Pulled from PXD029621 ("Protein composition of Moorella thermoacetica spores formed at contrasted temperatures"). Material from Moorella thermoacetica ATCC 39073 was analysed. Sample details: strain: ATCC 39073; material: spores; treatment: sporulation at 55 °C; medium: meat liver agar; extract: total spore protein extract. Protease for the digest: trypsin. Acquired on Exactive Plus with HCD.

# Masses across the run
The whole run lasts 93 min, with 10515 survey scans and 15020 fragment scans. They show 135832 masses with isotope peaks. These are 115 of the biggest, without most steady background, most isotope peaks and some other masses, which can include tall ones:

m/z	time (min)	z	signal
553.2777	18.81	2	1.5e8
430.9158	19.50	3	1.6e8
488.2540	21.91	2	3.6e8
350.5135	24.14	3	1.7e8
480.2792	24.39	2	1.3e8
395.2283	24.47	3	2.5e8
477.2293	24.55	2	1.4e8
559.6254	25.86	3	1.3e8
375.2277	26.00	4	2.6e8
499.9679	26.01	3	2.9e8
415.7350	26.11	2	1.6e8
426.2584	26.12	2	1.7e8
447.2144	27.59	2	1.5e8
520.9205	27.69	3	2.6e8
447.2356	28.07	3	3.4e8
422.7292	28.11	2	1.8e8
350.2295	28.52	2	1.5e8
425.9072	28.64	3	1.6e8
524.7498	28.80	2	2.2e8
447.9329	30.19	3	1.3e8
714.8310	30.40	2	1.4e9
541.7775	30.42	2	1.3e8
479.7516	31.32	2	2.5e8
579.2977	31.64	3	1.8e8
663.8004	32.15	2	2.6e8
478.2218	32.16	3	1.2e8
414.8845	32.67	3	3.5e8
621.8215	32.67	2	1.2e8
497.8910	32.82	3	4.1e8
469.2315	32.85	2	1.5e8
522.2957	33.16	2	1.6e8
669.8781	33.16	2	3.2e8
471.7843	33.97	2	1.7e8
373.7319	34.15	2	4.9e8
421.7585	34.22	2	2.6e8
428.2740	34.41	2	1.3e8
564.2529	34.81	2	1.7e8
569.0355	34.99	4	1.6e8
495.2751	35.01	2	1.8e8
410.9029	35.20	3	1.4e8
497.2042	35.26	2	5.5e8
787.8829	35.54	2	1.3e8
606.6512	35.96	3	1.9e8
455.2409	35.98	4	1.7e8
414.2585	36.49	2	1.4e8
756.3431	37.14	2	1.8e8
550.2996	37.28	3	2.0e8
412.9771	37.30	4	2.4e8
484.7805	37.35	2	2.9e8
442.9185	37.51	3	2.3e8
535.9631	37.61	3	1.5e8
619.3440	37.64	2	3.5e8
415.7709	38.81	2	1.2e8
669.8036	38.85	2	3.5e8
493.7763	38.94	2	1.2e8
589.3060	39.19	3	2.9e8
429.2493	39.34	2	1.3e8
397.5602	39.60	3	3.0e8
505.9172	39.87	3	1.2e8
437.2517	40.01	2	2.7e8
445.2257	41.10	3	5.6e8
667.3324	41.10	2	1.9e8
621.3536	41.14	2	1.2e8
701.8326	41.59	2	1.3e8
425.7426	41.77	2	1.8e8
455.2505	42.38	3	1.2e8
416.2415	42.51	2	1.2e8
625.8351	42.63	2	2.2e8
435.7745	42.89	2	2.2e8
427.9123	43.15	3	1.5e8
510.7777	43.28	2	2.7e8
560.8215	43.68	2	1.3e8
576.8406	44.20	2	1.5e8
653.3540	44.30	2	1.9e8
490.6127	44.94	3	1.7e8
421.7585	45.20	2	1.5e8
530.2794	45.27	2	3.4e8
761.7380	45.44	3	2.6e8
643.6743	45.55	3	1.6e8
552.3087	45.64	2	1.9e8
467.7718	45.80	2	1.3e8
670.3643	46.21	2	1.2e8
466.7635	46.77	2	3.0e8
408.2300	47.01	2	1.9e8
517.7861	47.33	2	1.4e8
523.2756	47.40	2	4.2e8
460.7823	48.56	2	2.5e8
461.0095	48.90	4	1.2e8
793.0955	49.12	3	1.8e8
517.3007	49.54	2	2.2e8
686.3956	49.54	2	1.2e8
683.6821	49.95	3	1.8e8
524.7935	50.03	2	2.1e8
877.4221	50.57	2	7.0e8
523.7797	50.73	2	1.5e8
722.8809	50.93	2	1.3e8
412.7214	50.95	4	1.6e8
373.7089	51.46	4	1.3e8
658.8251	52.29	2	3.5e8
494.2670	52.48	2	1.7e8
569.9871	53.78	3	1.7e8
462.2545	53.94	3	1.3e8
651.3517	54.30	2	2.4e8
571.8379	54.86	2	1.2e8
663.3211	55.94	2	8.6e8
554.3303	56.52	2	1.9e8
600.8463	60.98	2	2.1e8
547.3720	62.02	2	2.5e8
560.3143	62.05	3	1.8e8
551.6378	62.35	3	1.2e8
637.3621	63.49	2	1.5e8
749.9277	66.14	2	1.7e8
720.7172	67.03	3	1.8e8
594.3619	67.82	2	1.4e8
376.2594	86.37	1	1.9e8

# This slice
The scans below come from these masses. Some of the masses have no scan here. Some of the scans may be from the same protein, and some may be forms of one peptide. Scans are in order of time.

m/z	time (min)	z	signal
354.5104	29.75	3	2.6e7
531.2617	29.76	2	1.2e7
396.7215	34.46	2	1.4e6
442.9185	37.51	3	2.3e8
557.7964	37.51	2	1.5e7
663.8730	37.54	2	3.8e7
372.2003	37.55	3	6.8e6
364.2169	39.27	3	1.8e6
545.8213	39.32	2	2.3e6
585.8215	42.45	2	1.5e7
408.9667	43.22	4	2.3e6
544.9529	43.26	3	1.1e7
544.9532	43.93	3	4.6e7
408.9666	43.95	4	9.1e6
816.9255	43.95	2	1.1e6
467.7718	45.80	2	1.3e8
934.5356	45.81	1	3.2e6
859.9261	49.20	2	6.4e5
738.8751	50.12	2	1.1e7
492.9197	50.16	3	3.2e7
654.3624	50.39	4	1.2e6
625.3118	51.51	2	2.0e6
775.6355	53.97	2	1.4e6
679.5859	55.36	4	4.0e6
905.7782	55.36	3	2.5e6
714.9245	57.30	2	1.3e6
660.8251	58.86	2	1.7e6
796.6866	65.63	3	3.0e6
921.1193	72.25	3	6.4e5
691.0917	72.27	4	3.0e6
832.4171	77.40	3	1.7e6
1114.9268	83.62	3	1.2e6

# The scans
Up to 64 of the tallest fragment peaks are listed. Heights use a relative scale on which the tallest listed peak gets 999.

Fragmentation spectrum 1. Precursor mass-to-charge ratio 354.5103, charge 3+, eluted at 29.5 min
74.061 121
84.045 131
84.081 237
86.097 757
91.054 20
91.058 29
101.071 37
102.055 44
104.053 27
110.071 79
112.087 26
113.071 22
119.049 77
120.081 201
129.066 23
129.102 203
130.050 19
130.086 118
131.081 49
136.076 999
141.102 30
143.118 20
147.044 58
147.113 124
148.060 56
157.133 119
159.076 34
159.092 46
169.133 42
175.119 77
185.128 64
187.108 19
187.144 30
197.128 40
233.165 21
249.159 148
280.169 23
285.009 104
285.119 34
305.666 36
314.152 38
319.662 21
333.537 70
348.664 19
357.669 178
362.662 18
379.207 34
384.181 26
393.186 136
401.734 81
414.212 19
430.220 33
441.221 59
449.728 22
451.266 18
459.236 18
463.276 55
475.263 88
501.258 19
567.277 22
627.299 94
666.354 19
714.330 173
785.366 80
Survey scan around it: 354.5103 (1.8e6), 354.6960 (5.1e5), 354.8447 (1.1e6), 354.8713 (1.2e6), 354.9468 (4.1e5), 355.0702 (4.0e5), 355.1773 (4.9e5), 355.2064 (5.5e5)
Peptide call: YLASWRHE, probability 99%
Fragment matches:
| m/z | ion |
|---|---|
| 148.060 | y1 |
| 285.119 | y2 |
| 441.221 | y3 |
| 627.299 | y4 |
| 314.152 | y4^2+ |
| 714.330 | y5 |
| 357.669 | y5^2+ |
| 785.366 | y6 |
| 393.186 | y6^2+ |
| 449.728 | y7^2+ |
| 130.050 | y1-H2O |
| 348.664 | y5-H2O^2+ |
| 384.181 | y6-H2O^2+ |
| 249.159 | a2 |
| 131.081 | int AS-CO |
| 157.133 | int LA-CO |
| 159.076 | int AS |
| 185.128 | int LA |
| 430.220 | int SWR |
| 501.258 | int ASWR |
| 567.277 | int SWRH |
| 84.045 | immonium E-H2O |
| 86.097 | immonium L/I |
| 102.055 | immonium E |
| 110.071 | immonium H |
| 112.087 | immonium R-NH3 |
| 136.076 | immonium Y |
| 159.092 | immonium W |

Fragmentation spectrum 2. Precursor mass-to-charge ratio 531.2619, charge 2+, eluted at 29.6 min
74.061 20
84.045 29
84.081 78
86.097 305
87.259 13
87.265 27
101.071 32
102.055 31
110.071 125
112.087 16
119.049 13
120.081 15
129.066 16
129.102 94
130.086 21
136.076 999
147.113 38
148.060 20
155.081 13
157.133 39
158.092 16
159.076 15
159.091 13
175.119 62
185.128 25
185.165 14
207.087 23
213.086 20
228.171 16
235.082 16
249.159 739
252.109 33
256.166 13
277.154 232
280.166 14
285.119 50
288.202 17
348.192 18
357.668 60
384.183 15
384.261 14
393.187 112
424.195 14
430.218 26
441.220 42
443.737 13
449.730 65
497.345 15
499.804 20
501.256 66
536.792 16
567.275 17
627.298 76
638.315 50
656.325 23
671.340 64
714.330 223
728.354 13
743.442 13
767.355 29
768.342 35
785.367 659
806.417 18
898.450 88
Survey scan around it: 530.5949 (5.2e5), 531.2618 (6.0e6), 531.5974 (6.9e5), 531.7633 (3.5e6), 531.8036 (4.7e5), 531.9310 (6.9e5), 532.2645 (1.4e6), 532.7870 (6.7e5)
Same neutral mass as scan 1, in a different charge state and at about the same time. Shared peaks include scan 1's y2, y3, y4, y5, y5^2+, y6, y6^2+ and y7^2+.
Peptide call: YLASWRHE, probability 99%
Fragment matches:
| m/z | ion |
|---|---|
| 148.060 | y1 |
| 285.119 | y2 |
| 441.220 | y3 |
| 627.298 | y4 |
| 714.330 | y5 |
| 357.668 | y5^2+ |
| 785.367 | y6 |
| 393.187 | y6^2+ |
| 898.450 | y7 |
| 449.730 | y7^2+ |
| 277.154 | b2 |
| 348.192 | b3 |
| 424.195 | y3-NH3 |
| 767.355 | y6-H2O |
| 768.342 | y6-NH3 |
| 384.183 | y6-H2O^2+ |
| 249.159 | a2 |
| 157.133 | int LA-CO |
| 159.076 | int AS |
| 185.128 | int LA |
| 430.218 | int SWR |
| 501.256 | int ASWR |
| 567.275 | int SWRH |
| 84.045 | immonium E-H2O |
| 86.097 | immonium L/I |
| 102.055 | immonium E |
| 110.071 | immonium H |
| 112.087 | immonium R-NH3 |
| 136.076 | immonium Y |
| 159.091 | immonium W |

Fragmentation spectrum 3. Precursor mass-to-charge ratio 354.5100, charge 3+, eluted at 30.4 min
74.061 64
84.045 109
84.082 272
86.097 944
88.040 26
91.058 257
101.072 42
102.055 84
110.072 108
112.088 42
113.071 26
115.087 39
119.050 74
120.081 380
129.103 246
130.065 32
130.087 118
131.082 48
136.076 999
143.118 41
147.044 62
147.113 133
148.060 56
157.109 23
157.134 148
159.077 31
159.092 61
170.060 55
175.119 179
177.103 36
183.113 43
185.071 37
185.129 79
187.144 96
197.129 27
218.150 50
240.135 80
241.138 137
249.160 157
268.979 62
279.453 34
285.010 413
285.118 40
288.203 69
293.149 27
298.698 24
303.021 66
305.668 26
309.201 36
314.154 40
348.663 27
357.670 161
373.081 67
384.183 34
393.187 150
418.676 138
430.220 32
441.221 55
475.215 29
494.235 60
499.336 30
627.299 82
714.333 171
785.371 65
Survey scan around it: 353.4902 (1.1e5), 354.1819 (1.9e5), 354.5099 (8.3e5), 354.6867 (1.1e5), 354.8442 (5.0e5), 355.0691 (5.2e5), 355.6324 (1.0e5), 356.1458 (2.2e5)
Same precursor as scan 1. Shared peaks include that scan's y2, y3, y4, y4^2+, y5, y5^2+, y6 and y6^2+.
Peptide call: YLASWRHE, probability 99%
Fragment matches:
| m/z | ion |
|---|---|
| 148.060 | y1 |
| 285.118 | y2 |
| 441.221 | y3 |
| 627.299 | y4 |
| 314.154 | y4^2+ |
| 714.333 | y5 |
| 357.670 | y5^2+ |
| 785.371 | y6 |
| 393.187 | y6^2+ |
| 348.663 | y5-H2O^2+ |
| 384.183 | y6-H2O^2+ |
| 249.160 | a2 |
| 131.082 | int AS-CO |
| 157.134 | int LA-CO |
| 159.077 | int AS |
| 185.129 | int LA |
| 430.220 | int SWR |
| 84.045 | immonium E-H2O |
| 86.097 | immonium L/I |
| 102.055 | immonium E |
| 110.072 | immonium H |
| 112.088 | immonium R-NH3 |
| 136.076 | immonium Y |
| 159.092 | immonium W |

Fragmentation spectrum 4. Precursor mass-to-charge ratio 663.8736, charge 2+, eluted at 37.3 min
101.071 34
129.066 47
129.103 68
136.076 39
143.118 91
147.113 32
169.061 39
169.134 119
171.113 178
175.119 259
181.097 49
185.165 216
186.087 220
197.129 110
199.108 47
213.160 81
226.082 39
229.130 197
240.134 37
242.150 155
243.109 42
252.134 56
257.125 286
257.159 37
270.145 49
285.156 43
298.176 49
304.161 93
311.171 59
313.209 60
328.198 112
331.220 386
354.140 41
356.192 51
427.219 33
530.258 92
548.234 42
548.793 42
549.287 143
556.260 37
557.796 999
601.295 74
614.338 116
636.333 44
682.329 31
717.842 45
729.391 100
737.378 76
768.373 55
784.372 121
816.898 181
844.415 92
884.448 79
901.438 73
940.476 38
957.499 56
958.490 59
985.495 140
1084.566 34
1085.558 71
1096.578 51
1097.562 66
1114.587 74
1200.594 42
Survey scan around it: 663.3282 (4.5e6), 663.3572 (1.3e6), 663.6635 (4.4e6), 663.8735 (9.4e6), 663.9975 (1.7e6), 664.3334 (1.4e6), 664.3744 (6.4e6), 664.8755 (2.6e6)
Peptide call: VLPVTEEIDRR, probability 90%
Fragment matches:
| m/z | ion |
|---|---|
| 175.119 | y1 |
| 331.220 | y2 |
| 1114.587 | y9 |
| 557.796 | y9^2+ |
| 614.338 | y10^2+ |
| 213.160 | b2 |
| 313.209 | y2-H2O |
| 901.438 | y7-NH3 |
| 1096.578 | y9-H2O |
| 1097.562 | y9-NH3 |
| 548.793 | y9-H2O^2+ |
| 549.287 | y9-NH3^2+ |
| 185.165 | a2 |
| 298.176 | int PVT |
| 427.219 | int PVTE |
| 556.260 | int PVTEE |
Probably mixed in: AGGAVPTAYDQIDKAPEER [z=3] - b2 129.066, b3 186.087, b4 257.125, y2 304.161, b5 356.192, y4 530.258, y5 601.295, y6 729.391, y7 844.415, y8 957.499, y9 1085.558, y10 1200.594

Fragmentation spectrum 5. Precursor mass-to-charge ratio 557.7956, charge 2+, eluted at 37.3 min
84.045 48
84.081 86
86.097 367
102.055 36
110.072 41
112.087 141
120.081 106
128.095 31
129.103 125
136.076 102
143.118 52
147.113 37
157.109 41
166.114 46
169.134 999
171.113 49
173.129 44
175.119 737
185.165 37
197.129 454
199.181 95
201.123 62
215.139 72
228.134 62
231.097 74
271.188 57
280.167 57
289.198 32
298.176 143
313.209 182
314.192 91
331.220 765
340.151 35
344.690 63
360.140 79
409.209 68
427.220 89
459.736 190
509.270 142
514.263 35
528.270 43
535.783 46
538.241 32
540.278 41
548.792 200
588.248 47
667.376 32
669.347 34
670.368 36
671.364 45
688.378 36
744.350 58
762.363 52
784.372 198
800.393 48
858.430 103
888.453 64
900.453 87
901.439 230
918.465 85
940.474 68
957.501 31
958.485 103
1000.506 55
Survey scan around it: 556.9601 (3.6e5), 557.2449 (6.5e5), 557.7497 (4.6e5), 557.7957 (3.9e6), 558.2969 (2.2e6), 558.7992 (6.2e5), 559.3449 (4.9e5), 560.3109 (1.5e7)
Peptide call: PVTEEIDRR, probability 99%
Fragment matches:
| m/z | ion |
|---|---|
| 175.119 | y1 |
| 331.220 | y2 |
| 280.167 | y4^2+ |
| 688.378 | y5 |
| 344.690 | y5^2+ |
| 409.209 | y6^2+ |
| 918.465 | y7 |
| 459.736 | y7^2+ |
| 509.270 | y8^2+ |
| 197.129 | b2 |
| 298.176 | b3 |
| 427.220 | b4 |
| 669.347 | b6 |
| 784.372 | b7 |
| 940.474 | b8 |
| 157.109 | y1-H2O |
| 313.209 | y2-H2O |
| 314.192 | y2-NH3 |
| 670.368 | y5-H2O |
| 800.393 | y6-NH3 |
| 900.453 | y7-H2O |
| 901.439 | y7-NH3 |
| 1000.506 | y8-NH3 |
| 169.134 | a2 |
| 548.792 | parent-H2O^2+ |
| 173.129 | int VT-CO |
| 201.123 | int VT |
| 231.097 | int TE |
| 360.140 | int TEE |
| 514.263 | int EIDR |
| 84.045 | immonium E-H2O |
| 86.097 | immonium L/I |
| 102.055 | immonium E |
| 112.087 | immonium R-NH3 |

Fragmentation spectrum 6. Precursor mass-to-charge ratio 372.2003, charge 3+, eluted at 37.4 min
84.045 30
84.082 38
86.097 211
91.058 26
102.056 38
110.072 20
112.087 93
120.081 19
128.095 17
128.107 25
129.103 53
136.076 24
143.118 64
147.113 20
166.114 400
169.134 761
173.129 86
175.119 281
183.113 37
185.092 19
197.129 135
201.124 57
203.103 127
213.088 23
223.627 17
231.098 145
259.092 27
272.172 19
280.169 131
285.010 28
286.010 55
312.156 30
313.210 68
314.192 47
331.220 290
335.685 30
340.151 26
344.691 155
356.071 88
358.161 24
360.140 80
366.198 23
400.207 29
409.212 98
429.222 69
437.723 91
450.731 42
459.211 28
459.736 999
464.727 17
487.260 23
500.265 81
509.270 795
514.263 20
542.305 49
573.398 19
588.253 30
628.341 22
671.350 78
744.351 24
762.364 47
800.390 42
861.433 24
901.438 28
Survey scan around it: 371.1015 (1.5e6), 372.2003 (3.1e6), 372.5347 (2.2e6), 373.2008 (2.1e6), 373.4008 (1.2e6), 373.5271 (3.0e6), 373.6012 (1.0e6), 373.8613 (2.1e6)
The same neutral mass as scan 5, in a different charge state and at about the same time. Shared peaks include scan 5's b2, y1, y2, y4^2+, y5^2+, y6^2+, y7^2+ and y8^2+.
Peptide call: PVTEEIDRR, probability 99%
Fragment matches:
| m/z | ion |
|---|---|
| 175.119 | y1 |
| 331.220 | y2 |
| 166.114 | y2^2+ |
| 223.627 | y3^2+ |
| 280.169 | y4^2+ |
| 344.691 | y5^2+ |
| 409.212 | y6^2+ |
| 459.736 | y7^2+ |
| 509.270 | y8^2+ |
| 197.129 | b2 |
| 313.210 | y2-H2O |
| 314.192 | y2-NH3 |
| 429.222 | y3-NH3 |
| 542.305 | y4-NH3 |
| 671.350 | y5-NH3 |
| 335.685 | y5-H2O^2+ |
| 800.390 | y6-NH3 |
| 400.207 | y6-H2O^2+ |
| 901.438 | y7-NH3 |
| 450.731 | y7-H2O^2+ |
| 500.265 | y8-H2O^2+ |
| 169.134 | a2 |
| 366.198 | parent-H2O^3+ |
| 173.129 | int VT-CO |
| 183.113 | int VT-H2O |
| 201.124 | int VT |
| 203.103 | int TE-CO |
| 213.088 | int TE-H2O |
| 231.098 | int TE |
| 259.092 | int EE |
| 340.151 | int EID-H2O |
| 358.161 | int EID |
| 360.140 | int TEE |
| 459.211 | int VTEE |
| 514.263 | int EIDR |
| 84.045 | immonium E-H2O |
| 86.097 | immonium L/I |
| 102.056 | immonium E |
| 112.087 | immonium R-NH3 |

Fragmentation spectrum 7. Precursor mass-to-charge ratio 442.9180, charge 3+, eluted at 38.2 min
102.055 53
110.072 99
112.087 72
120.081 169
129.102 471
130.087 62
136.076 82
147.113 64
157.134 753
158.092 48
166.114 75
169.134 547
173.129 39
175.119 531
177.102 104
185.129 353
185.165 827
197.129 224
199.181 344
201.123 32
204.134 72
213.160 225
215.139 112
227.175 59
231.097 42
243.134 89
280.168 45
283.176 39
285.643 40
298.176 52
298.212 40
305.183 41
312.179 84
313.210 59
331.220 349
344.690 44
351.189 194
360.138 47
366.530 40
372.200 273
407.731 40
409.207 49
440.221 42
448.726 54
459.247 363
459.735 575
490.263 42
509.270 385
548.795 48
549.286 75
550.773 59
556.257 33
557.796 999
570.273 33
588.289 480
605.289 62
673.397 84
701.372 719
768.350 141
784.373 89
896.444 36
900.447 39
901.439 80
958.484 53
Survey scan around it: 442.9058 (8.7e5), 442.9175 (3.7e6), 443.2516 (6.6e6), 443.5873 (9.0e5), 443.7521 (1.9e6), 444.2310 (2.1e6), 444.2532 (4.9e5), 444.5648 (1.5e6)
The same neutral mass as scan 4, at another charge. Shared peaks include that scan's b2, y1, y2 and y9^2+.
Peptide call: VLPVTEEIDRR, probability 99%
Fragment matches:
| m/z | ion |
|---|---|
| 175.119 | y1 |
| 331.220 | y2 |
| 166.114 | y2^2+ |
| 280.168 | y4^2+ |
| 344.690 | y5^2+ |
| 409.207 | y6^2+ |
| 459.735 | y7^2+ |
| 509.270 | y8^2+ |
| 557.796 | y9^2+ |
| 372.200 | y9^3+ |
| 213.160 | b2 |
| 158.092 | y1-NH3 |
| 313.210 | y2-H2O |
| 900.447 | y7-H2O |
| 901.439 | y7-NH3 |
| 548.795 | y9-H2O^2+ |
| 549.286 | y9-NH3^2+ |
| 185.165 | a2 |
| 298.176 | int PVT |
| 360.138 | int TEE |
| 556.257 | int PVTEE |
| 102.055 | immonium E |
| 112.087 | immonium R-NH3 |

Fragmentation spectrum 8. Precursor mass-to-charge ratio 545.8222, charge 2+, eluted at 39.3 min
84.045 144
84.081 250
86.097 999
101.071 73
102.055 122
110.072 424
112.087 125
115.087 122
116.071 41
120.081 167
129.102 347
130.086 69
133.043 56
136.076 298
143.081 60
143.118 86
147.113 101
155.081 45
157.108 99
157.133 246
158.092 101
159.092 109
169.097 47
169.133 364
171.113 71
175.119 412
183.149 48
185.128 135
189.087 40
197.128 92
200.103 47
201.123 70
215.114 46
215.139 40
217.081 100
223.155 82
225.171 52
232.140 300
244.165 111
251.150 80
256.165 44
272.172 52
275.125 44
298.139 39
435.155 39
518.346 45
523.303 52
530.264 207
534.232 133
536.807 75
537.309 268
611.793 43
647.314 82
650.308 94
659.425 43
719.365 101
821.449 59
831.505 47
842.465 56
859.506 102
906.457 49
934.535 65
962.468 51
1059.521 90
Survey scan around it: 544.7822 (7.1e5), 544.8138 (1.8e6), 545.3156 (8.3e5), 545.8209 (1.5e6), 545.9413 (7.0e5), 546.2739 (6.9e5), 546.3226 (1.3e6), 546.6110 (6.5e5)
Peptide call: RIYLLAEGR, probability 99%
Fragment matches:
| m/z | ion |
|---|---|
| 175.119 | y1 |
| 232.140 | y2 |
| 821.449 | y7 |
| 934.535 | y8 |
| 659.425 | b5 |
| 859.506 | b7 |
| 157.108 | y1-H2O |
| 158.092 | y1-NH3 |
| 215.114 | y2-NH3 |
| 831.505 | a7 |
| 537.309 | parent-NH3^2+ |
| 84.045 | immonium E-H2O |
| 86.097 | immonium L/I |
| 102.055 | immonium E |
| 112.087 | immonium R-NH3 |
| 136.076 | immonium Y |

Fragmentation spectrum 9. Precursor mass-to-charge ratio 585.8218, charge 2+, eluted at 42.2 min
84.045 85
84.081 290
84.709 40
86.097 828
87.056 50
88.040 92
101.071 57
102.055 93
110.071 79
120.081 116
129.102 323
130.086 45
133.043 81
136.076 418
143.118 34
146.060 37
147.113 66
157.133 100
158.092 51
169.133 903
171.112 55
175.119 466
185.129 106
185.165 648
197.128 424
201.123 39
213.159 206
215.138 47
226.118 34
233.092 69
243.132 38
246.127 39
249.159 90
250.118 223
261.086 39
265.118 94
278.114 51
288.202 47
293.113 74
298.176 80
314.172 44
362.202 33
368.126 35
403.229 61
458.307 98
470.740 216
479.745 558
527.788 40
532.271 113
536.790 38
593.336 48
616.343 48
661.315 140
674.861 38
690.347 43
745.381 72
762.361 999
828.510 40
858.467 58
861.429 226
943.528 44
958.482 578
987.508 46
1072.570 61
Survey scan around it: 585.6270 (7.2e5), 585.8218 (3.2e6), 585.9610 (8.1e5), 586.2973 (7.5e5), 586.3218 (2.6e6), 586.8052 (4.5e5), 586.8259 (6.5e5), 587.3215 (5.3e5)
Relative to scan 7, this peptide measures about 156.10 Da lighter. Recurring here: that scan's b2 and y1. Shifted by that mass, divided by the ion's charge: scan 7's y9^2+ to 479.745 (y8^2+ here).
Peptide call: VLPVTEEIDR, probability 99%
Fragment matches:
| m/z | ion |
|---|---|
| 175.119 | y1 |
| 403.229 | y3 |
| 532.271 | y4 |
| 661.315 | y5 |
| 762.361 | y6 |
| 861.429 | y7 |
| 958.482 | y8 |
| 479.745 | y8^2+ |
| 213.159 | b2 |
| 158.092 | y1-NH3 |
| 470.740 | y8-H2O^2+ |
| 185.165 | a2 |
| 169.133 | int PV-CO |
| 197.128 | int PV |
| 201.123 | int VT |
| 215.138 | int EI-CO |
| 243.132 | int EI |
| 298.176 | int PVT |
| 84.045 | immonium E-H2O |
| 86.097 | immonium L/I |
| 88.040 | immonium D |
| 102.055 | immonium E |

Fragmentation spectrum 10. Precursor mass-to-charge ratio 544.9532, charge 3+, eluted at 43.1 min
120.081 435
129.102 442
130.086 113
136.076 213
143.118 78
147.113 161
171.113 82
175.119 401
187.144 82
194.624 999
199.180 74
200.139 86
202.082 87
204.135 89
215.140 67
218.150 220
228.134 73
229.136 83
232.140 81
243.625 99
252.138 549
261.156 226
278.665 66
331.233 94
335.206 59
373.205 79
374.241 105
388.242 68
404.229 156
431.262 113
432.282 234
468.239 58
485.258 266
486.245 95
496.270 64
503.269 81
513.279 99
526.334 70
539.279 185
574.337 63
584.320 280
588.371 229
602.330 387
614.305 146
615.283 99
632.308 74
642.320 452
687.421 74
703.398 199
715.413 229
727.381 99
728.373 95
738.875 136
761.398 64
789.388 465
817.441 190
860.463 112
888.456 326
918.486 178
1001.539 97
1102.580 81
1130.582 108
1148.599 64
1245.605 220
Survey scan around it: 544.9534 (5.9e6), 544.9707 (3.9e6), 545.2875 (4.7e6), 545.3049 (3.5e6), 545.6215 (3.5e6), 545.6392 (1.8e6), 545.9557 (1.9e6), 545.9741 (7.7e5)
Peptide call: RNIEEFVLEDGRR, probability 99%
Fragment matches:
| m/z | ion |
|---|---|
| 175.119 | y1 |
| 388.242 | y3 |
| 194.624 | y3^2+ |
| 503.269 | y4 |
| 252.138 | y4^2+ |
| 632.308 | y5 |
| 373.205 | y6^2+ |
| 496.270 | y8^2+ |
| 738.875 | y12^2+ |
| 513.279 | b4 |
| 642.320 | b5 |
| 789.388 | b6 |
| 888.456 | b7 |
| 1001.539 | b8 |
| 1130.582 | b9 |
| 1245.605 | b10 |
| 485.258 | y4-H2O |
| 486.245 | y4-NH3 |
| 243.625 | y4-NH3^2+ |
| 614.305 | y5-H2O |
| 615.283 | y5-NH3 |
| 727.381 | y6-H2O |
| 728.373 | y6-NH3 |
| 761.398 | a6 |
| 860.463 | a7 |
| 539.279 | parent-NH3^3+ |
| 200.139 | int NI-CO |
| 228.134 | int NI |
| 120.081 | immonium F |

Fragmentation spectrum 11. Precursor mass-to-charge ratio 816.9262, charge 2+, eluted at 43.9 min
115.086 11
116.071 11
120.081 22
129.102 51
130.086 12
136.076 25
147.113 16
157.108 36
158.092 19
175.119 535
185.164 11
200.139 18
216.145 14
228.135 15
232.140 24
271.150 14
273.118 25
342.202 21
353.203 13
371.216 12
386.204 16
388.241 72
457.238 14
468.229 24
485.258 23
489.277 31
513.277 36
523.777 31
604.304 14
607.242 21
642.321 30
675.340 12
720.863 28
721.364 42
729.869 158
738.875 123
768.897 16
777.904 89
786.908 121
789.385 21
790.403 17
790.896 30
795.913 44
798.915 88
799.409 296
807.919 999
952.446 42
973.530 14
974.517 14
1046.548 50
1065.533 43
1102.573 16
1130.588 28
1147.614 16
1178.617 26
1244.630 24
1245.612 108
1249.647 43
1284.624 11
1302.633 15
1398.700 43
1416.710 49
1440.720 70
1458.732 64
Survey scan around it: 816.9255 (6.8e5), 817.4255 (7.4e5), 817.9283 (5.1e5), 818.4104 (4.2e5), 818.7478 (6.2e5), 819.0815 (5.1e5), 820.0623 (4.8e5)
Same neutral mass as scan 10, in a different charge state. Shared peaks include scan 10's b4, b5, b6, b9, b10, y1, y3 and y12^2+.
Peptide call: RNIEEFVLEDGRR, probability 99%
Fragment matches:
| m/z | ion |
|---|---|
| 175.119 | y1 |
| 388.241 | y3 |
| 738.875 | y12^2+ |
| 271.150 | b2 |
| 513.277 | b4 |
| 642.321 | b5 |
| 789.385 | b6 |
| 1130.588 | b9 |
| 1245.612 | b10 |
| 1302.633 | b11 |
| 1458.732 | b12 |
| 729.869 | b12^2+ |
| 157.108 | y1-H2O |
| 158.092 | y1-NH3 |
| 371.216 | y3-NH3 |
| 485.258 | y4-H2O |
| 1102.573 | y9-H2O |
| 1284.624 | b11-H2O |
| 1440.720 | b12-H2O |
| 720.863 | b12-H2O^2+ |
| 807.919 | parent-H2O^2+ |
| 200.139 | int NI-CO |
| 228.135 | int NI |
| 342.202 | int VLE |
| 120.081 | immonium F |
| 721.364 | b12-H2O^2+ iso1 |

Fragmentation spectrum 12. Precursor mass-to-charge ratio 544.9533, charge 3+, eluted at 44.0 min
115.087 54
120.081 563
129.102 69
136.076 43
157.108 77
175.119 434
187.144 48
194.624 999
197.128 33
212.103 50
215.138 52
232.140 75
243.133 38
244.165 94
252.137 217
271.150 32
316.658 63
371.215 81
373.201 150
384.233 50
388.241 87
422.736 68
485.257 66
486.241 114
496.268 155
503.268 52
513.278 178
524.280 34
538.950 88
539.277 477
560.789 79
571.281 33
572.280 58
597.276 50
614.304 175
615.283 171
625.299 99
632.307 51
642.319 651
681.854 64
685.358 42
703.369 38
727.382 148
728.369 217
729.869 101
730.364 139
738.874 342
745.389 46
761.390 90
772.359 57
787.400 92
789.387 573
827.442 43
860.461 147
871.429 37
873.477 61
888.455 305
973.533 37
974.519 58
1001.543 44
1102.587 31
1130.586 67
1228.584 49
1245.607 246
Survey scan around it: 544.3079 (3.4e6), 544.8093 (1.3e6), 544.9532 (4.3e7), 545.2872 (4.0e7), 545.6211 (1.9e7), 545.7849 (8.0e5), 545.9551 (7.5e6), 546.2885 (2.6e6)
Same neutral mass as scan 11, in a different charge state and at about the same time. Recurring here: that scan's b5, b6, b9, b10, b12^2+, y1, y3 and y12^2+.
Peptide call: RNIEEFVLEDGRR, probability 99%
Fragment matches:
| m/z | ion |
|---|---|
| 175.119 | y1 |
| 388.241 | y3 |
| 194.624 | y3^2+ |
| 503.268 | y4 |
| 252.137 | y4^2+ |
| 632.307 | y5 |
| 316.658 | y5^2+ |
| 745.389 | y6 |
| 373.201 | y6^2+ |
| 422.736 | y7^2+ |
| 496.268 | y8^2+ |
| 560.789 | y9^2+ |
| 681.854 | y11^2+ |
| 738.874 | y12^2+ |
| 271.150 | b2 |
| 384.233 | b3 |
| 513.278 | b4 |
| 642.319 | b5 |
| 789.387 | b6 |
| 888.455 | b7 |
| 1001.543 | b8 |
| 1130.586 | b9 |
| 1245.607 | b10 |
| 729.869 | b12^2+ |
| 157.108 | y1-H2O |
| 371.215 | y3-NH3 |
| 485.257 | y4-H2O |
| 486.241 | y4-NH3 |
| 243.133 | y4-H2O^2+ |
| 614.304 | y5-H2O |
| 615.283 | y5-NH3 |
| 727.382 | y6-H2O |
| 728.369 | y6-NH3 |
| 827.442 | y7-NH3 |
| 730.364 | y12-NH3^2+ |
| 772.359 | b6-NH3 |
| 871.429 | b7-NH3 |
| 1228.584 | b10-NH3 |
| 761.390 | a6 |
| 860.461 | a7 |
| 1102.587 | a9 |
| 538.950 | parent-H2O^3+ |
| 539.277 | parent-NH3^3+ |
| 120.081 | immonium F |

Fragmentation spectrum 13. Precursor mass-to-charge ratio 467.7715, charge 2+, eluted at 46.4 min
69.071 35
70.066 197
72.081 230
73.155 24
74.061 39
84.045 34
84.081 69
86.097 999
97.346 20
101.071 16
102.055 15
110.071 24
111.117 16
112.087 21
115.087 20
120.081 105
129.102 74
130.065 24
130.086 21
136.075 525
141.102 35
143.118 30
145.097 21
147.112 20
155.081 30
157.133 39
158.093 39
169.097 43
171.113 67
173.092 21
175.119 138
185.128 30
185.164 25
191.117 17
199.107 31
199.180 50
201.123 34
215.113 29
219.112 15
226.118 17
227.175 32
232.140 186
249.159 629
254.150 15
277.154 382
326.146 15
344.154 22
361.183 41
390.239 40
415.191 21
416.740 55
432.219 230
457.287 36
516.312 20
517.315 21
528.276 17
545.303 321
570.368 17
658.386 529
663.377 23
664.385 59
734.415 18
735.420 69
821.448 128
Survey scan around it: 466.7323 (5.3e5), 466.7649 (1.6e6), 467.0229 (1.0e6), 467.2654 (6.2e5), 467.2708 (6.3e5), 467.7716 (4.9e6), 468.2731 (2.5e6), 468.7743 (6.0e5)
Compared with scan 8, this peptide measures about 156.10 Da lighter. Recurring here: scan 8's y1, y2 and y7.
Peptide call: IYLLAEGR, probability 99%
Fragment matches:
| m/z | ion |
|---|---|
| 175.119 | y1 |
| 232.140 | y2 |
| 361.183 | y3 |
| 432.219 | y4 |
| 545.303 | y5 |
| 658.386 | y6 |
| 821.448 | y7 |
| 277.154 | b2 |
| 390.239 | b3 |
| 158.093 | y1-NH3 |
| 215.113 | y2-NH3 |
| 344.154 | y3-NH3 |
| 415.191 | y4-NH3 |
| 528.276 | y5-NH3 |
| 249.159 | a2 |
| 157.133 | int LA-CO |
| 185.128 | int LA |
| 199.180 | int LL-CO |
| 227.175 | int LL |
| 84.045 | immonium E-H2O |
| 86.097 | immonium L/I |
| 102.055 | immonium E |
| 112.087 | immonium R-NH3 |
| 136.075 | immonium Y |

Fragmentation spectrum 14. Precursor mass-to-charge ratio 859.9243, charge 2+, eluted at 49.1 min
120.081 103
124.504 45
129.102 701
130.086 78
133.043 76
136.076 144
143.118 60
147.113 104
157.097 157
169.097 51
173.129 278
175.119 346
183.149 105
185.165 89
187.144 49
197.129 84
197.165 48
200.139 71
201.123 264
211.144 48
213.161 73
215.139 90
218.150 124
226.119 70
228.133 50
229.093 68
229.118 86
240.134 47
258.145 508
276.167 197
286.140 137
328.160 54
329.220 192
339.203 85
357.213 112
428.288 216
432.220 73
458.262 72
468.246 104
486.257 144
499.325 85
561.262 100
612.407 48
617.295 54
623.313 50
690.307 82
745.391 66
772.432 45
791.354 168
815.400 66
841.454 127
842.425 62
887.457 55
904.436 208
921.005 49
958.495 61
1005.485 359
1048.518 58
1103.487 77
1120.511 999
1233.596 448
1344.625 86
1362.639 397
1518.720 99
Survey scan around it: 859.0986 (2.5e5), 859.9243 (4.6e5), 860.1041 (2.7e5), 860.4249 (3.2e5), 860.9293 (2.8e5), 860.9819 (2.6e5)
Peptide call: SLGVEIDTLTEEQER, probability 99%
Fragment matches:
| m/z | ion |
|---|---|
| 175.119 | y1 |
| 432.220 | y3 |
| 561.262 | y4 |
| 690.307 | y5 |
| 791.354 | y6 |
| 904.436 | y7 |
| 1005.485 | y8 |
| 1120.511 | y9 |
| 1233.596 | y10 |
| 617.295 | y10^2+ |
| 1362.639 | y11 |
| 1518.720 | y13 |
| 201.123 | b2 |
| 258.145 | b3 |
| 357.213 | b4 |
| 486.257 | b5 |
| 1103.487 | y9-NH3 |
| 1344.625 | y11-H2O |
| 240.134 | b3-H2O |
| 339.203 | b4-H2O |
| 468.246 | b5-H2O |
| 173.129 | a2 |
| 329.220 | a4 |
| 458.262 | a5 |
| 129.102 | int GV-CO |
| 157.097 | int GV |
| 187.144 | int TL-CO |
| 197.129 | int TL-H2O |
| 215.139 | int TL |
| 229.118 | int VE |
| 286.140 | int GVE |

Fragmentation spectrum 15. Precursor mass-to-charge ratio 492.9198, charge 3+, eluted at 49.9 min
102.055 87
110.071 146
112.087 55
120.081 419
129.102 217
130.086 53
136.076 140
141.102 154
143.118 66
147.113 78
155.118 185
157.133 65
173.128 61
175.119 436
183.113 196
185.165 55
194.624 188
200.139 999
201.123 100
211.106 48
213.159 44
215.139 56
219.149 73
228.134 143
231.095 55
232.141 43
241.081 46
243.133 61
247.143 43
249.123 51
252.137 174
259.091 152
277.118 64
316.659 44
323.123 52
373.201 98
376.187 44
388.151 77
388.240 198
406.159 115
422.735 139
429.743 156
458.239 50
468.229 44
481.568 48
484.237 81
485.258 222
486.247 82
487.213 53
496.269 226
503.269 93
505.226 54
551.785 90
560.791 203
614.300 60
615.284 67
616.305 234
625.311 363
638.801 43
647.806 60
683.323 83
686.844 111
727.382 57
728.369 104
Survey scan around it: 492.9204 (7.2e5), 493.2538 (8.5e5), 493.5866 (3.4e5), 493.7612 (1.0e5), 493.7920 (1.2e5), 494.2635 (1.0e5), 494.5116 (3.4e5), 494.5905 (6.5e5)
Compared with scan 10, this peptide measures about 156.10 Da lighter. Shared peaks include scan 10's y1, y3, y3^2+, y4, y4^2+, y6^2+ and y8^2+.
Peptide call: NIEEFVLEDGRR, probability 99%
Fragment matches:
| m/z | ion |
|---|---|
| 175.119 | y1 |
| 388.240 | y3 |
| 194.624 | y3^2+ |
| 503.269 | y4 |
| 252.137 | y4^2+ |
| 316.659 | y5^2+ |
| 373.201 | y6^2+ |
| 422.735 | y7^2+ |
| 496.269 | y8^2+ |
| 560.791 | y9^2+ |
| 625.311 | y10^2+ |
| 228.134 | b2 |
| 485.258 | y4-H2O |
| 243.133 | y4-H2O^2+ |
| 614.300 | y5-H2O |
| 727.382 | y6-H2O |
| 728.369 | y6-NH3 |
| 551.785 | y9-H2O^2+ |
| 616.305 | y10-H2O^2+ |
| 211.106 | b2-NH3 |
| 200.139 | a2 |
| 185.165 | int VL-CO |
| 213.159 | int VL |
| 219.149 | int FV-CO |
| 231.095 | int EE-CO |
| 241.081 | int EE-H2O |
| 247.143 | int FV |
| 249.123 | int EF-CO |
| 259.091 | int EE |
| 277.118 | int EF |
| 376.187 | int EFV |
| 388.151 | int EEF-H2O |
| 406.159 | int EEF |
| 505.226 | int EEFV |
| 102.055 | immonium E |
| 112.087 | immonium R-NH3 |
| 120.081 | immonium F |

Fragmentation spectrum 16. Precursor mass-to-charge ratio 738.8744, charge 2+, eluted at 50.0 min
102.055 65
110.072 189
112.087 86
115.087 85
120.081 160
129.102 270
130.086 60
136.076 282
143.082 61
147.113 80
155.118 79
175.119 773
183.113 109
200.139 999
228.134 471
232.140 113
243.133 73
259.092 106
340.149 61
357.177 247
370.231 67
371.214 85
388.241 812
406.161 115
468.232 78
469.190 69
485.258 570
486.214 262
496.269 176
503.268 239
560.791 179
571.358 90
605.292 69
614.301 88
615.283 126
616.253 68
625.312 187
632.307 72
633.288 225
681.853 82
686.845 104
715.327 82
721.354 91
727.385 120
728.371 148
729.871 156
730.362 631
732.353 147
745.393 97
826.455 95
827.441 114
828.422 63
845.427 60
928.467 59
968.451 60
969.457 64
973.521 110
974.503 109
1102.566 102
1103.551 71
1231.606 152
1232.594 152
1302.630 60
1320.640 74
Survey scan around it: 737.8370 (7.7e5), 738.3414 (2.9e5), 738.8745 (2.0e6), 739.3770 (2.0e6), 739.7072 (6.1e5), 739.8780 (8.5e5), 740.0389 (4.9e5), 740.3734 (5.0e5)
The same neutral mass as scan 15, in a different charge state and at about the same time. Shared peaks include scan 15's b2, y1, y3, y4, y8^2+, y9^2+ and y10^2+.
Peptide call: NIEEFVLEDGRR, probability 99%
Fragment matches:
| m/z | ion |
|---|---|
| 175.119 | y1 |
| 388.241 | y3 |
| 503.268 | y4 |
| 632.307 | y5 |
| 745.393 | y6 |
| 496.269 | y8^2+ |
| 560.791 | y9^2+ |
| 625.312 | y10^2+ |
| 681.853 | y11^2+ |
| 228.134 | b2 |
| 357.177 | b3 |
| 486.214 | b4 |
| 633.288 | b5 |
| 732.353 | b6 |
| 1302.630 | b11 |
| 370.231 | y3-H2O |
| 371.214 | y3-NH3 |
| 485.258 | y4-H2O |
| 614.301 | y5-H2O |
| 727.385 | y6-H2O |
| 728.371 | y6-NH3 |
| 826.455 | y7-H2O |
| 973.521 | y8-H2O |
| 974.503 | y8-NH3 |
| 1102.566 | y9-H2O |
| 1103.551 | y9-NH3 |
| 1231.606 | y10-H2O |
| 1232.594 | y10-NH3 |
| 340.149 | b3-NH3 |
| 469.190 | b4-NH3 |
| 615.283 | b5-H2O |
| 715.327 | b6-NH3 |
| 200.139 | a2 |
| 605.292 | a5 |
| 729.871 | parent-H2O^2+ |
| 730.362 | parent-NH3^2+ |
| 243.133 | int IE |
| 259.092 | int EE |
| 406.161 | int EEF |
| 102.055 | immonium E |
| 112.087 | immonium R-NH3 |
| 120.081 | immonium F |

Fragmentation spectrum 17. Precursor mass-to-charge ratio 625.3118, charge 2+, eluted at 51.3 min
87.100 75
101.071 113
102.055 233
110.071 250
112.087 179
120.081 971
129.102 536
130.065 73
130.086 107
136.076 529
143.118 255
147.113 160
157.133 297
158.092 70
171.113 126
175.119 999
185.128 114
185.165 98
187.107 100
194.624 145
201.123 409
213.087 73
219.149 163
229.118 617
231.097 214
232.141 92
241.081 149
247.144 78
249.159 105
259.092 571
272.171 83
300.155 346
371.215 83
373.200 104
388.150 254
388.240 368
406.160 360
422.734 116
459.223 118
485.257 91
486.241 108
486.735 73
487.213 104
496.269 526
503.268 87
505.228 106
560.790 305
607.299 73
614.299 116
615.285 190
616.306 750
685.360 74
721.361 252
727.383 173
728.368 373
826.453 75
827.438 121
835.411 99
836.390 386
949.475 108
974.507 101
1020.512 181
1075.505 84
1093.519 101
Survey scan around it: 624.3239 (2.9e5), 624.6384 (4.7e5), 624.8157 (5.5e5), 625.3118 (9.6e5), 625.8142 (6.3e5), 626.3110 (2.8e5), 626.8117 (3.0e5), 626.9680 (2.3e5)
Relative to scan 16, this peptide measures about 227.13 Da lighter. Shared peaks include that scan's y1, y3, y4, y8^2+ and y9^2+. Shifted by that mass: scan 16's b4 to 259.092 (b2 here), b5 to 406.160 (b3 here), b6 to 505.228 (b4 here), b11 to 1075.505 (b9 here).
Peptide call: EEFVLEDGRR, probability 99%
Fragment matches:
| m/z | ion |
|---|---|
| 175.119 | y1 |
| 388.240 | y3 |
| 503.268 | y4 |
| 373.200 | y6^2+ |
| 422.734 | y7^2+ |
| 496.269 | y8^2+ |
| 560.790 | y9^2+ |
| 259.092 | b2 |
| 406.160 | b3 |
| 505.228 | b4 |
| 1075.505 | b9 |
| 158.092 | y1-NH3 |
| 371.215 | y3-NH3 |
| 485.257 | y4-H2O |
| 486.241 | y4-NH3 |
| 614.299 | y5-H2O |
| 615.285 | y5-NH3 |
| 727.383 | y6-H2O |
| 728.368 | y6-NH3 |
| 826.453 | y7-H2O |
| 827.438 | y7-NH3 |
| 974.507 | y8-NH3 |
| 241.081 | b2-H2O |
| 388.150 | b3-H2O |
| 487.213 | b4-H2O |
| 102.055 | a1 |
| 231.097 | a2 |
| 616.306 | parent-H2O^2+ |
| 219.149 | int FV-CO |
| 247.144 | int FV |
| 112.087 | immonium R-NH3 |
| 120.081 | immonium F |

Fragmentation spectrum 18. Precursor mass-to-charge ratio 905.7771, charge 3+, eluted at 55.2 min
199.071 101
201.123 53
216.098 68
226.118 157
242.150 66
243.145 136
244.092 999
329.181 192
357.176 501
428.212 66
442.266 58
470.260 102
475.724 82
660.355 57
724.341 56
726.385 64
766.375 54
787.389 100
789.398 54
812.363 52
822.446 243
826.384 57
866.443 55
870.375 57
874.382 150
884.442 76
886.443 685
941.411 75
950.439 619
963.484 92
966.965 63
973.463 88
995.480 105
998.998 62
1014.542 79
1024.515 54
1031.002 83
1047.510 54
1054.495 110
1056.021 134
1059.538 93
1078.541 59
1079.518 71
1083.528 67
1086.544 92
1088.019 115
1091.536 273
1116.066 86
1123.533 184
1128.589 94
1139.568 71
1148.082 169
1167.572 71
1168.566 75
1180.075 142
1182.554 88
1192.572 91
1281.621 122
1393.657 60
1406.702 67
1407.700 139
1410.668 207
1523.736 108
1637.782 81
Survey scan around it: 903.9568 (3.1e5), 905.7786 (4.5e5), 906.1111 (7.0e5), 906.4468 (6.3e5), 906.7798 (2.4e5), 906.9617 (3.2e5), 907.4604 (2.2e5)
Peptide call: DGAILANAGHFDVEINKPELM[Oxidation]AM[Oxidation]AR, probability 99%
Fragment matches:
| m/z | ion |
|---|---|
| 724.341 | y6 |
| 950.439 | y8 |
| 475.724 | y8^2+ |
| 1078.541 | y9 |
| 1192.572 | y10 |
| 966.965 | y16^2+ |
| 995.480 | y17^2+ |
| 1031.002 | y18^2+ |
| 1088.019 | y19^2+ |
| 1123.533 | y20^2+ |
| 1180.075 | y21^2+ |
| 244.092 | b3 |
| 357.176 | b4 |
| 470.260 | b5 |
| 726.385 | b8 |
| 1182.554 | b12 |
| 1281.621 | b13 |
| 1410.668 | b14 |
| 1523.736 | b15 |
| 1637.782 | b16 |
| 886.443 | y8-CH4SO |
| 1014.542 | y9-CH4SO |
| 963.484 | y17-CH4SO^2+ |
| 998.998 | y18-CH4SO^2+ |
| 1056.021 | y19-CH4SO^2+ |
| 1079.518 | y19-NH3^2+ |
| 1091.536 | y20-CH4SO^2+ |
| 1148.082 | y21-CH4SO^2+ |
| 766.375 | b9-NH3 |
| 1393.657 | b14-NH3 |
| 216.098 | a3 |
| 329.181 | a4 |
| 442.266 | a5 |
| 884.442 | parent-CH4SO^3+ |
| 242.150 | int GAI |
| 243.145 | int NK |

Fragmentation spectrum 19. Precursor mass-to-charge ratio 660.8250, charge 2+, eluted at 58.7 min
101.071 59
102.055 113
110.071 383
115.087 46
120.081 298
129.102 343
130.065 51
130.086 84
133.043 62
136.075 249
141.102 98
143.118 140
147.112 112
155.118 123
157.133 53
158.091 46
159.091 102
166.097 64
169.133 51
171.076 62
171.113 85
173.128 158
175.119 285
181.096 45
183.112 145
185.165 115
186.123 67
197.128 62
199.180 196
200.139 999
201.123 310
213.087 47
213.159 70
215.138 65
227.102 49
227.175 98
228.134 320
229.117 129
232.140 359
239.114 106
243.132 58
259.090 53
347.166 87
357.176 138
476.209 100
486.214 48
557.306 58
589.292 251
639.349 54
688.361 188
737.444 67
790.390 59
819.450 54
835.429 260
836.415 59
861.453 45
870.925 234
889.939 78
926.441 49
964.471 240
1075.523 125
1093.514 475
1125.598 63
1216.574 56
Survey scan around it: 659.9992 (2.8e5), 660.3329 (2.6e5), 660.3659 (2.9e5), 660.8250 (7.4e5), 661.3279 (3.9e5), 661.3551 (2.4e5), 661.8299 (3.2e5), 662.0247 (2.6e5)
Compared with scan 16, this peptide measures about 156.10 Da lighter. Recurring here: scan 16's b2, b3, b4 and y1. Shifted by that mass: scan 16's y3 to 232.140 (y2 here), y4 to 347.166 (y3 here), y5 to 476.209 (y4 here), y6 to 589.292 (y5 here).
Peptide call: NIEEFVLEDGR, probability 99%
Fragment matches:
| m/z | ion |
|---|---|
| 175.119 | y1 |
| 232.140 | y2 |
| 347.166 | y3 |
| 476.209 | y4 |
| 589.292 | y5 |
| 688.361 | y6 |
| 835.429 | y7 |
| 964.471 | y8 |
| 1093.514 | y9 |
| 228.134 | b2 |
| 357.176 | b3 |
| 486.214 | b4 |
| 158.091 | y1-NH3 |
| 200.139 | a2 |
| 185.165 | int VL-CO |
| 213.159 | int VL |
| 215.138 | int IE-CO |
| 243.132 | int IE |
| 259.090 | int EE |
| 102.055 | immonium E |
| 120.081 | immonium F |

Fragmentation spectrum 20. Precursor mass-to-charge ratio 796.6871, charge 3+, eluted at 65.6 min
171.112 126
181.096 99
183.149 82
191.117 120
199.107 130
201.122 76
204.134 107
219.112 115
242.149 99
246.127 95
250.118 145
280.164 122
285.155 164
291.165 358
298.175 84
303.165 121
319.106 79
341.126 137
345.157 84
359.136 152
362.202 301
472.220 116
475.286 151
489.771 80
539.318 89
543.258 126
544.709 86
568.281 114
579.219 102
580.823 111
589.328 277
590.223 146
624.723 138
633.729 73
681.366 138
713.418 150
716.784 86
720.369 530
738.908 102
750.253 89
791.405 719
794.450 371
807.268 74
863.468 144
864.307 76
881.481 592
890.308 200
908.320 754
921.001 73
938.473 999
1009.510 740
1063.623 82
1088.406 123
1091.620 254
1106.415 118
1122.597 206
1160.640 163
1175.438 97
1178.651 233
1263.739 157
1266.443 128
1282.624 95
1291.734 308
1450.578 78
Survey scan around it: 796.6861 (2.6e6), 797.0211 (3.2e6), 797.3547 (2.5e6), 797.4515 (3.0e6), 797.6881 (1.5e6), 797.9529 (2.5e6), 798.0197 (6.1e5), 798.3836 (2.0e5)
Peptide call: unassigned
A peptide near this m/z would explain some peaks: ARNPEILSPLSLQGV [z=2] - y3 303.165, b5 568.281, b6 681.366, y7 713.418, b7 794.450, b8 881.481, b10 1091.620, b11 1178.651, b12 1291.734

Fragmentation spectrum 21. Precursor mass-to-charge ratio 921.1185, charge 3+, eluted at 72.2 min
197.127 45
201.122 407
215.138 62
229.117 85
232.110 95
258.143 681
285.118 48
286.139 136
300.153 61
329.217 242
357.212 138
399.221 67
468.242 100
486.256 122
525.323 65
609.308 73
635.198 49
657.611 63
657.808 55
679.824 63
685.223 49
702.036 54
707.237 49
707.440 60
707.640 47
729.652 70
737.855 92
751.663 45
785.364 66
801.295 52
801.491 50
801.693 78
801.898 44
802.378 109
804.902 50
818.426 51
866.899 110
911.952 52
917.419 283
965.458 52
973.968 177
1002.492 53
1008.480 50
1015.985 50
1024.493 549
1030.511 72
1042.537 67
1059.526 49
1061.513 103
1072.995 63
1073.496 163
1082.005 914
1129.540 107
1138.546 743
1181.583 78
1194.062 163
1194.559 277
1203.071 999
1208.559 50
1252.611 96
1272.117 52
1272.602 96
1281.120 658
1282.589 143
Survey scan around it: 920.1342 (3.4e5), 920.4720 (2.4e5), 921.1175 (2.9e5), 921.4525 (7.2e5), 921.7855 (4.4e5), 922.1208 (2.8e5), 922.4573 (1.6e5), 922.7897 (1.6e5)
Relative to scan 14, the neutral mass is about 1042.50 Da heavier. Shared peaks include scan 14's b2, b3, b4 and b5. Shifted by that mass, divided by the ion's charge: that scan's y10^2+ to 1138.546 (y18^2+ here).
Peptide call: SLGVEIDTLTEEQERYLASWRHE, probability 99%
Fragment matches:
| m/z | ion |
|---|---|
| 285.118 | y2 |
| 785.364 | y6 |
| 1061.513 | y8 |
| 609.308 | y9^2+ |
| 737.855 | y11^2+ |
| 802.378 | y12^2+ |
| 866.899 | y13^2+ |
| 917.419 | y14^2+ |
| 973.968 | y15^2+ |
| 1082.005 | y17^2+ |
| 1138.546 | y18^2+ |
| 1203.071 | y19^2+ |
| 1252.611 | y20^2+ |
| 1281.120 | y21^2+ |
| 201.122 | b2 |
| 258.143 | b3 |
| 357.212 | b4 |
| 486.256 | b5 |
| 1024.493 | b18^2+ |
| 965.458 | y15-NH3^2+ |
| 1072.995 | y17-H2O^2+ |
| 1073.496 | y17-NH3^2+ |
| 1129.540 | y18-H2O^2+ |
| 1194.062 | y19-H2O^2+ |
| 1194.559 | y19-NH3^2+ |
| 1272.117 | y21-H2O^2+ |
| 1272.602 | y21-NH3^2+ |
| 468.242 | b5-H2O |
| 1015.985 | b18-NH3^2+ |
| 1059.526 | b19-NH3^2+ |
| 329.217 | a4 |
| 197.127 | int TL-H2O |
| 215.138 | int TL |
| 229.117 | int VE |
| 286.139 | int GVE |
| 399.221 | int LGVE |

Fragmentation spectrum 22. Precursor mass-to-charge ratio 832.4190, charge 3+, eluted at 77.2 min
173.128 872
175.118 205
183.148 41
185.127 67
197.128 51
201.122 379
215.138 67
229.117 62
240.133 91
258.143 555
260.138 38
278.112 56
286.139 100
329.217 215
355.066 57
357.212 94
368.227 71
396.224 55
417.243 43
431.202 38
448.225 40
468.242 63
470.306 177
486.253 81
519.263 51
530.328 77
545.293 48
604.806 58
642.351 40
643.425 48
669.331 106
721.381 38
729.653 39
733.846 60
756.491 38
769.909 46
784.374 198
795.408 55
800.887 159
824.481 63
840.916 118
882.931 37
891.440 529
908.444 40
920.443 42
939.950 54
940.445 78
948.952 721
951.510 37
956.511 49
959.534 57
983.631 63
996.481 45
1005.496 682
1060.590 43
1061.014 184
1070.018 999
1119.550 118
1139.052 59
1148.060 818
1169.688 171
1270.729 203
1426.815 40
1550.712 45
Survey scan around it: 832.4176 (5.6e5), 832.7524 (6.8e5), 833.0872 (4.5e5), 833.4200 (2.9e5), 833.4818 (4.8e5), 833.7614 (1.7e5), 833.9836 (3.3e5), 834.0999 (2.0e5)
Compared with scan 21, the neutral mass is about 266.10 Da lighter. Shared peaks include that scan's b2, b3, b4 and b5. Shifted by that mass, divided by the ion's charge: scan 21's y6 to 519.263 (y4 here), y8 to 795.408 (y6 here), y11^2+ to 604.806 (y9^2+ here), y12^2+ to 669.331 (y10^2+ here), y13^2+ to 733.846 (y11^2+ here).
Peptide call: SLGVEIDTLTEEQERYLASWR, probability 99%
Fragment matches:
| m/z | ion |
|---|---|
| 175.118 | y1 |
| 448.225 | y3 |
| 519.263 | y4 |
| 260.138 | y4^2+ |
| 795.408 | y6 |
| 951.510 | y7 |
| 604.806 | y9^2+ |
| 669.331 | y10^2+ |
| 733.846 | y11^2+ |
| 784.374 | y12^2+ |
| 840.916 | y13^2+ |
| 891.440 | y14^2+ |
| 948.952 | y15^2+ |
| 1005.496 | y16^2+ |
| 1070.018 | y17^2+ |
| 1119.550 | y18^2+ |
| 1148.060 | y19^2+ |
| 201.122 | b2 |
| 258.143 | b3 |
| 357.212 | b4 |
| 486.253 | b5 |
| 431.202 | y3-NH3 |
| 1550.712 | y12-NH3 |
| 882.931 | y14-NH3^2+ |
| 939.950 | y15-H2O^2+ |
| 940.445 | y15-NH3^2+ |
| 996.481 | y16-H2O^2+ |
| 1061.014 | y17-H2O^2+ |
| 1139.052 | y19-H2O^2+ |
| 240.133 | b3-H2O |
| 468.242 | b5-H2O |
| 173.128 | a2 |
| 329.217 | a4 |
| 185.127 | int LA |
| 197.128 | int TL-H2O |
| 215.138 | int TL |
| 229.117 | int VE |
| 286.139 | int GVE |

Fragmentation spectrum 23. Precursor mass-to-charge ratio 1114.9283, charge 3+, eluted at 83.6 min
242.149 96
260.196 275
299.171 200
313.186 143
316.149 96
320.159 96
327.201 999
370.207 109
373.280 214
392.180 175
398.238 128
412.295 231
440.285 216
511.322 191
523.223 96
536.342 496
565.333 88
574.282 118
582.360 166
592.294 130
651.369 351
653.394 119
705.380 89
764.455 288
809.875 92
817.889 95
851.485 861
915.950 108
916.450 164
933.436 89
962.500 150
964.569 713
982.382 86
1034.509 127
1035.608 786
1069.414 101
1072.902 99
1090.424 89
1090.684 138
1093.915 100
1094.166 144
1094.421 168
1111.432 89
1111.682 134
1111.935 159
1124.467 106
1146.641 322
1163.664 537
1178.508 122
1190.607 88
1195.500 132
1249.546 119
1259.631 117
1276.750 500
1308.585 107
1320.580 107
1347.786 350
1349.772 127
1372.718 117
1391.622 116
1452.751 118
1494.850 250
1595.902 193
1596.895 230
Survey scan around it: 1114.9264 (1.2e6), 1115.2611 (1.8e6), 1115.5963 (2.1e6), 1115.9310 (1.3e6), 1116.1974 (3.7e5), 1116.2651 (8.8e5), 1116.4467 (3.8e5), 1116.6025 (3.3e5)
Peptide call: LVNIAAADGHPAEIM[Oxidation]DLTFALQALSLDYLLK, probability 99%
Fragment matches:
| m/z | ion |
|---|---|
| 260.196 | y2 |
| 373.280 | y3 |
| 536.342 | y4 |
| 651.369 | y5 |
| 764.455 | y6 |
| 851.485 | y7 |
| 964.569 | y8 |
| 1035.608 | y9 |
| 1163.664 | y10 |
| 1276.750 | y11 |
| 1347.786 | y12 |
| 1494.850 | y13 |
| 1595.902 | y14 |
| 327.201 | b3 |
| 440.285 | b4 |
| 511.322 | b5 |
| 582.360 | b6 |
| 653.394 | b7 |
| 962.500 | b10 |
| 1259.631 | b13 |
| 1372.718 | b14 |
| 817.889 | b16^2+ |
| 1146.641 | y10-NH3 |
| 565.333 | b6-NH3 |
| 915.950 | b18-H2O^2+ |
| 916.450 | b18-NH3^2+ |
| 242.149 | int LQ |
| 299.171 | int NIA |
| 313.186 | int ALQ |
| 316.149 | int SLD |
| 320.159 | int TFA |
| 370.207 | int NIAA |
| 392.180 | int LDY |
| 398.238 | int VNIA |
| 1596.895 | y14 iso1 |

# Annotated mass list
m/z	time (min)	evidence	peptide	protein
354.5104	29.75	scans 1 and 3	YLASWRHE	ahcY
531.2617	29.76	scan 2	YLASWRHE	ahcY
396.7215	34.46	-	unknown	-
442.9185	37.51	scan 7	VLPVTEEIDRR	ahcY
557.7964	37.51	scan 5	PVTEEIDRR	ahcY
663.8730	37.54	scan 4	VLPVTEEIDRR	ahcY
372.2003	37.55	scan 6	PVTEEIDRR	ahcY
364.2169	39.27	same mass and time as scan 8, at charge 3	RIYLLAEGR	ahcY
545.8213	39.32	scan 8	RIYLLAEGR	ahcY
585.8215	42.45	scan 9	VLPVTEEIDR	ahcY
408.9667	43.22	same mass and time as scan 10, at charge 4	RNIEEFVLEDGRR	ahcY
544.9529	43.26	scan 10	RNIEEFVLEDGRR	ahcY
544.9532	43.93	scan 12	RNIEEFVLEDGRR	ahcY
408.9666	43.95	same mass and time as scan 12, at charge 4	RNIEEFVLEDGRR	ahcY
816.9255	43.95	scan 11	RNIEEFVLEDGRR	ahcY
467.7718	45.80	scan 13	IYLLAEGR	ahcY
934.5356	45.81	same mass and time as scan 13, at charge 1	IYLLAEGR	ahcY
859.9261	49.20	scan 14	SLGVEIDTLTEEQER	ahcY
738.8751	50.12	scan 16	NIEEFVLEDGRR	ahcY
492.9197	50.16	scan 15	NIEEFVLEDGRR	ahcY
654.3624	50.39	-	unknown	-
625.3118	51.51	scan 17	EEFVLEDGRR	ahcY
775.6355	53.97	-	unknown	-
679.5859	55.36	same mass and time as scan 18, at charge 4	DGAILANAGHFDVEINKPELM[Oxidation]AM[Oxidation]AR	ahcY
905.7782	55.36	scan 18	DGAILANAGHFDVEINKPELM[Oxidation]AM[Oxidation]AR	ahcY
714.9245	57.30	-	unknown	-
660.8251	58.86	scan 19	NIEEFVLEDGR	ahcY
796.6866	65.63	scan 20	unknown	-
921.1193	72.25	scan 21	SLGVEIDTLTEEQERYLASWRHE	ahcY
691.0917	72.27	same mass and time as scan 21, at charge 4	SLGVEIDTLTEEQERYLASWRHE	ahcY
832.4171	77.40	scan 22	SLGVEIDTLTEEQERYLASWR	ahcY
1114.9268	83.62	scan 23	LVNIAAADGHPAEIM[Oxidation]DLTFALQALSLDYLLK	ahcY

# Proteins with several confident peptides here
- Scans 1, 2, 3, 4, 5, 6, 7, 8, 9, 10, 11, 12, 13, 14, 15, 16, 17, 18, 19, 21, 22 and 23: 15 peptides of Adenosylhomocysteinase (ahcY, Q2RKL5). These scans cover residues 286-310, 317-368, 377-387 and 395-417 of its 417 residues.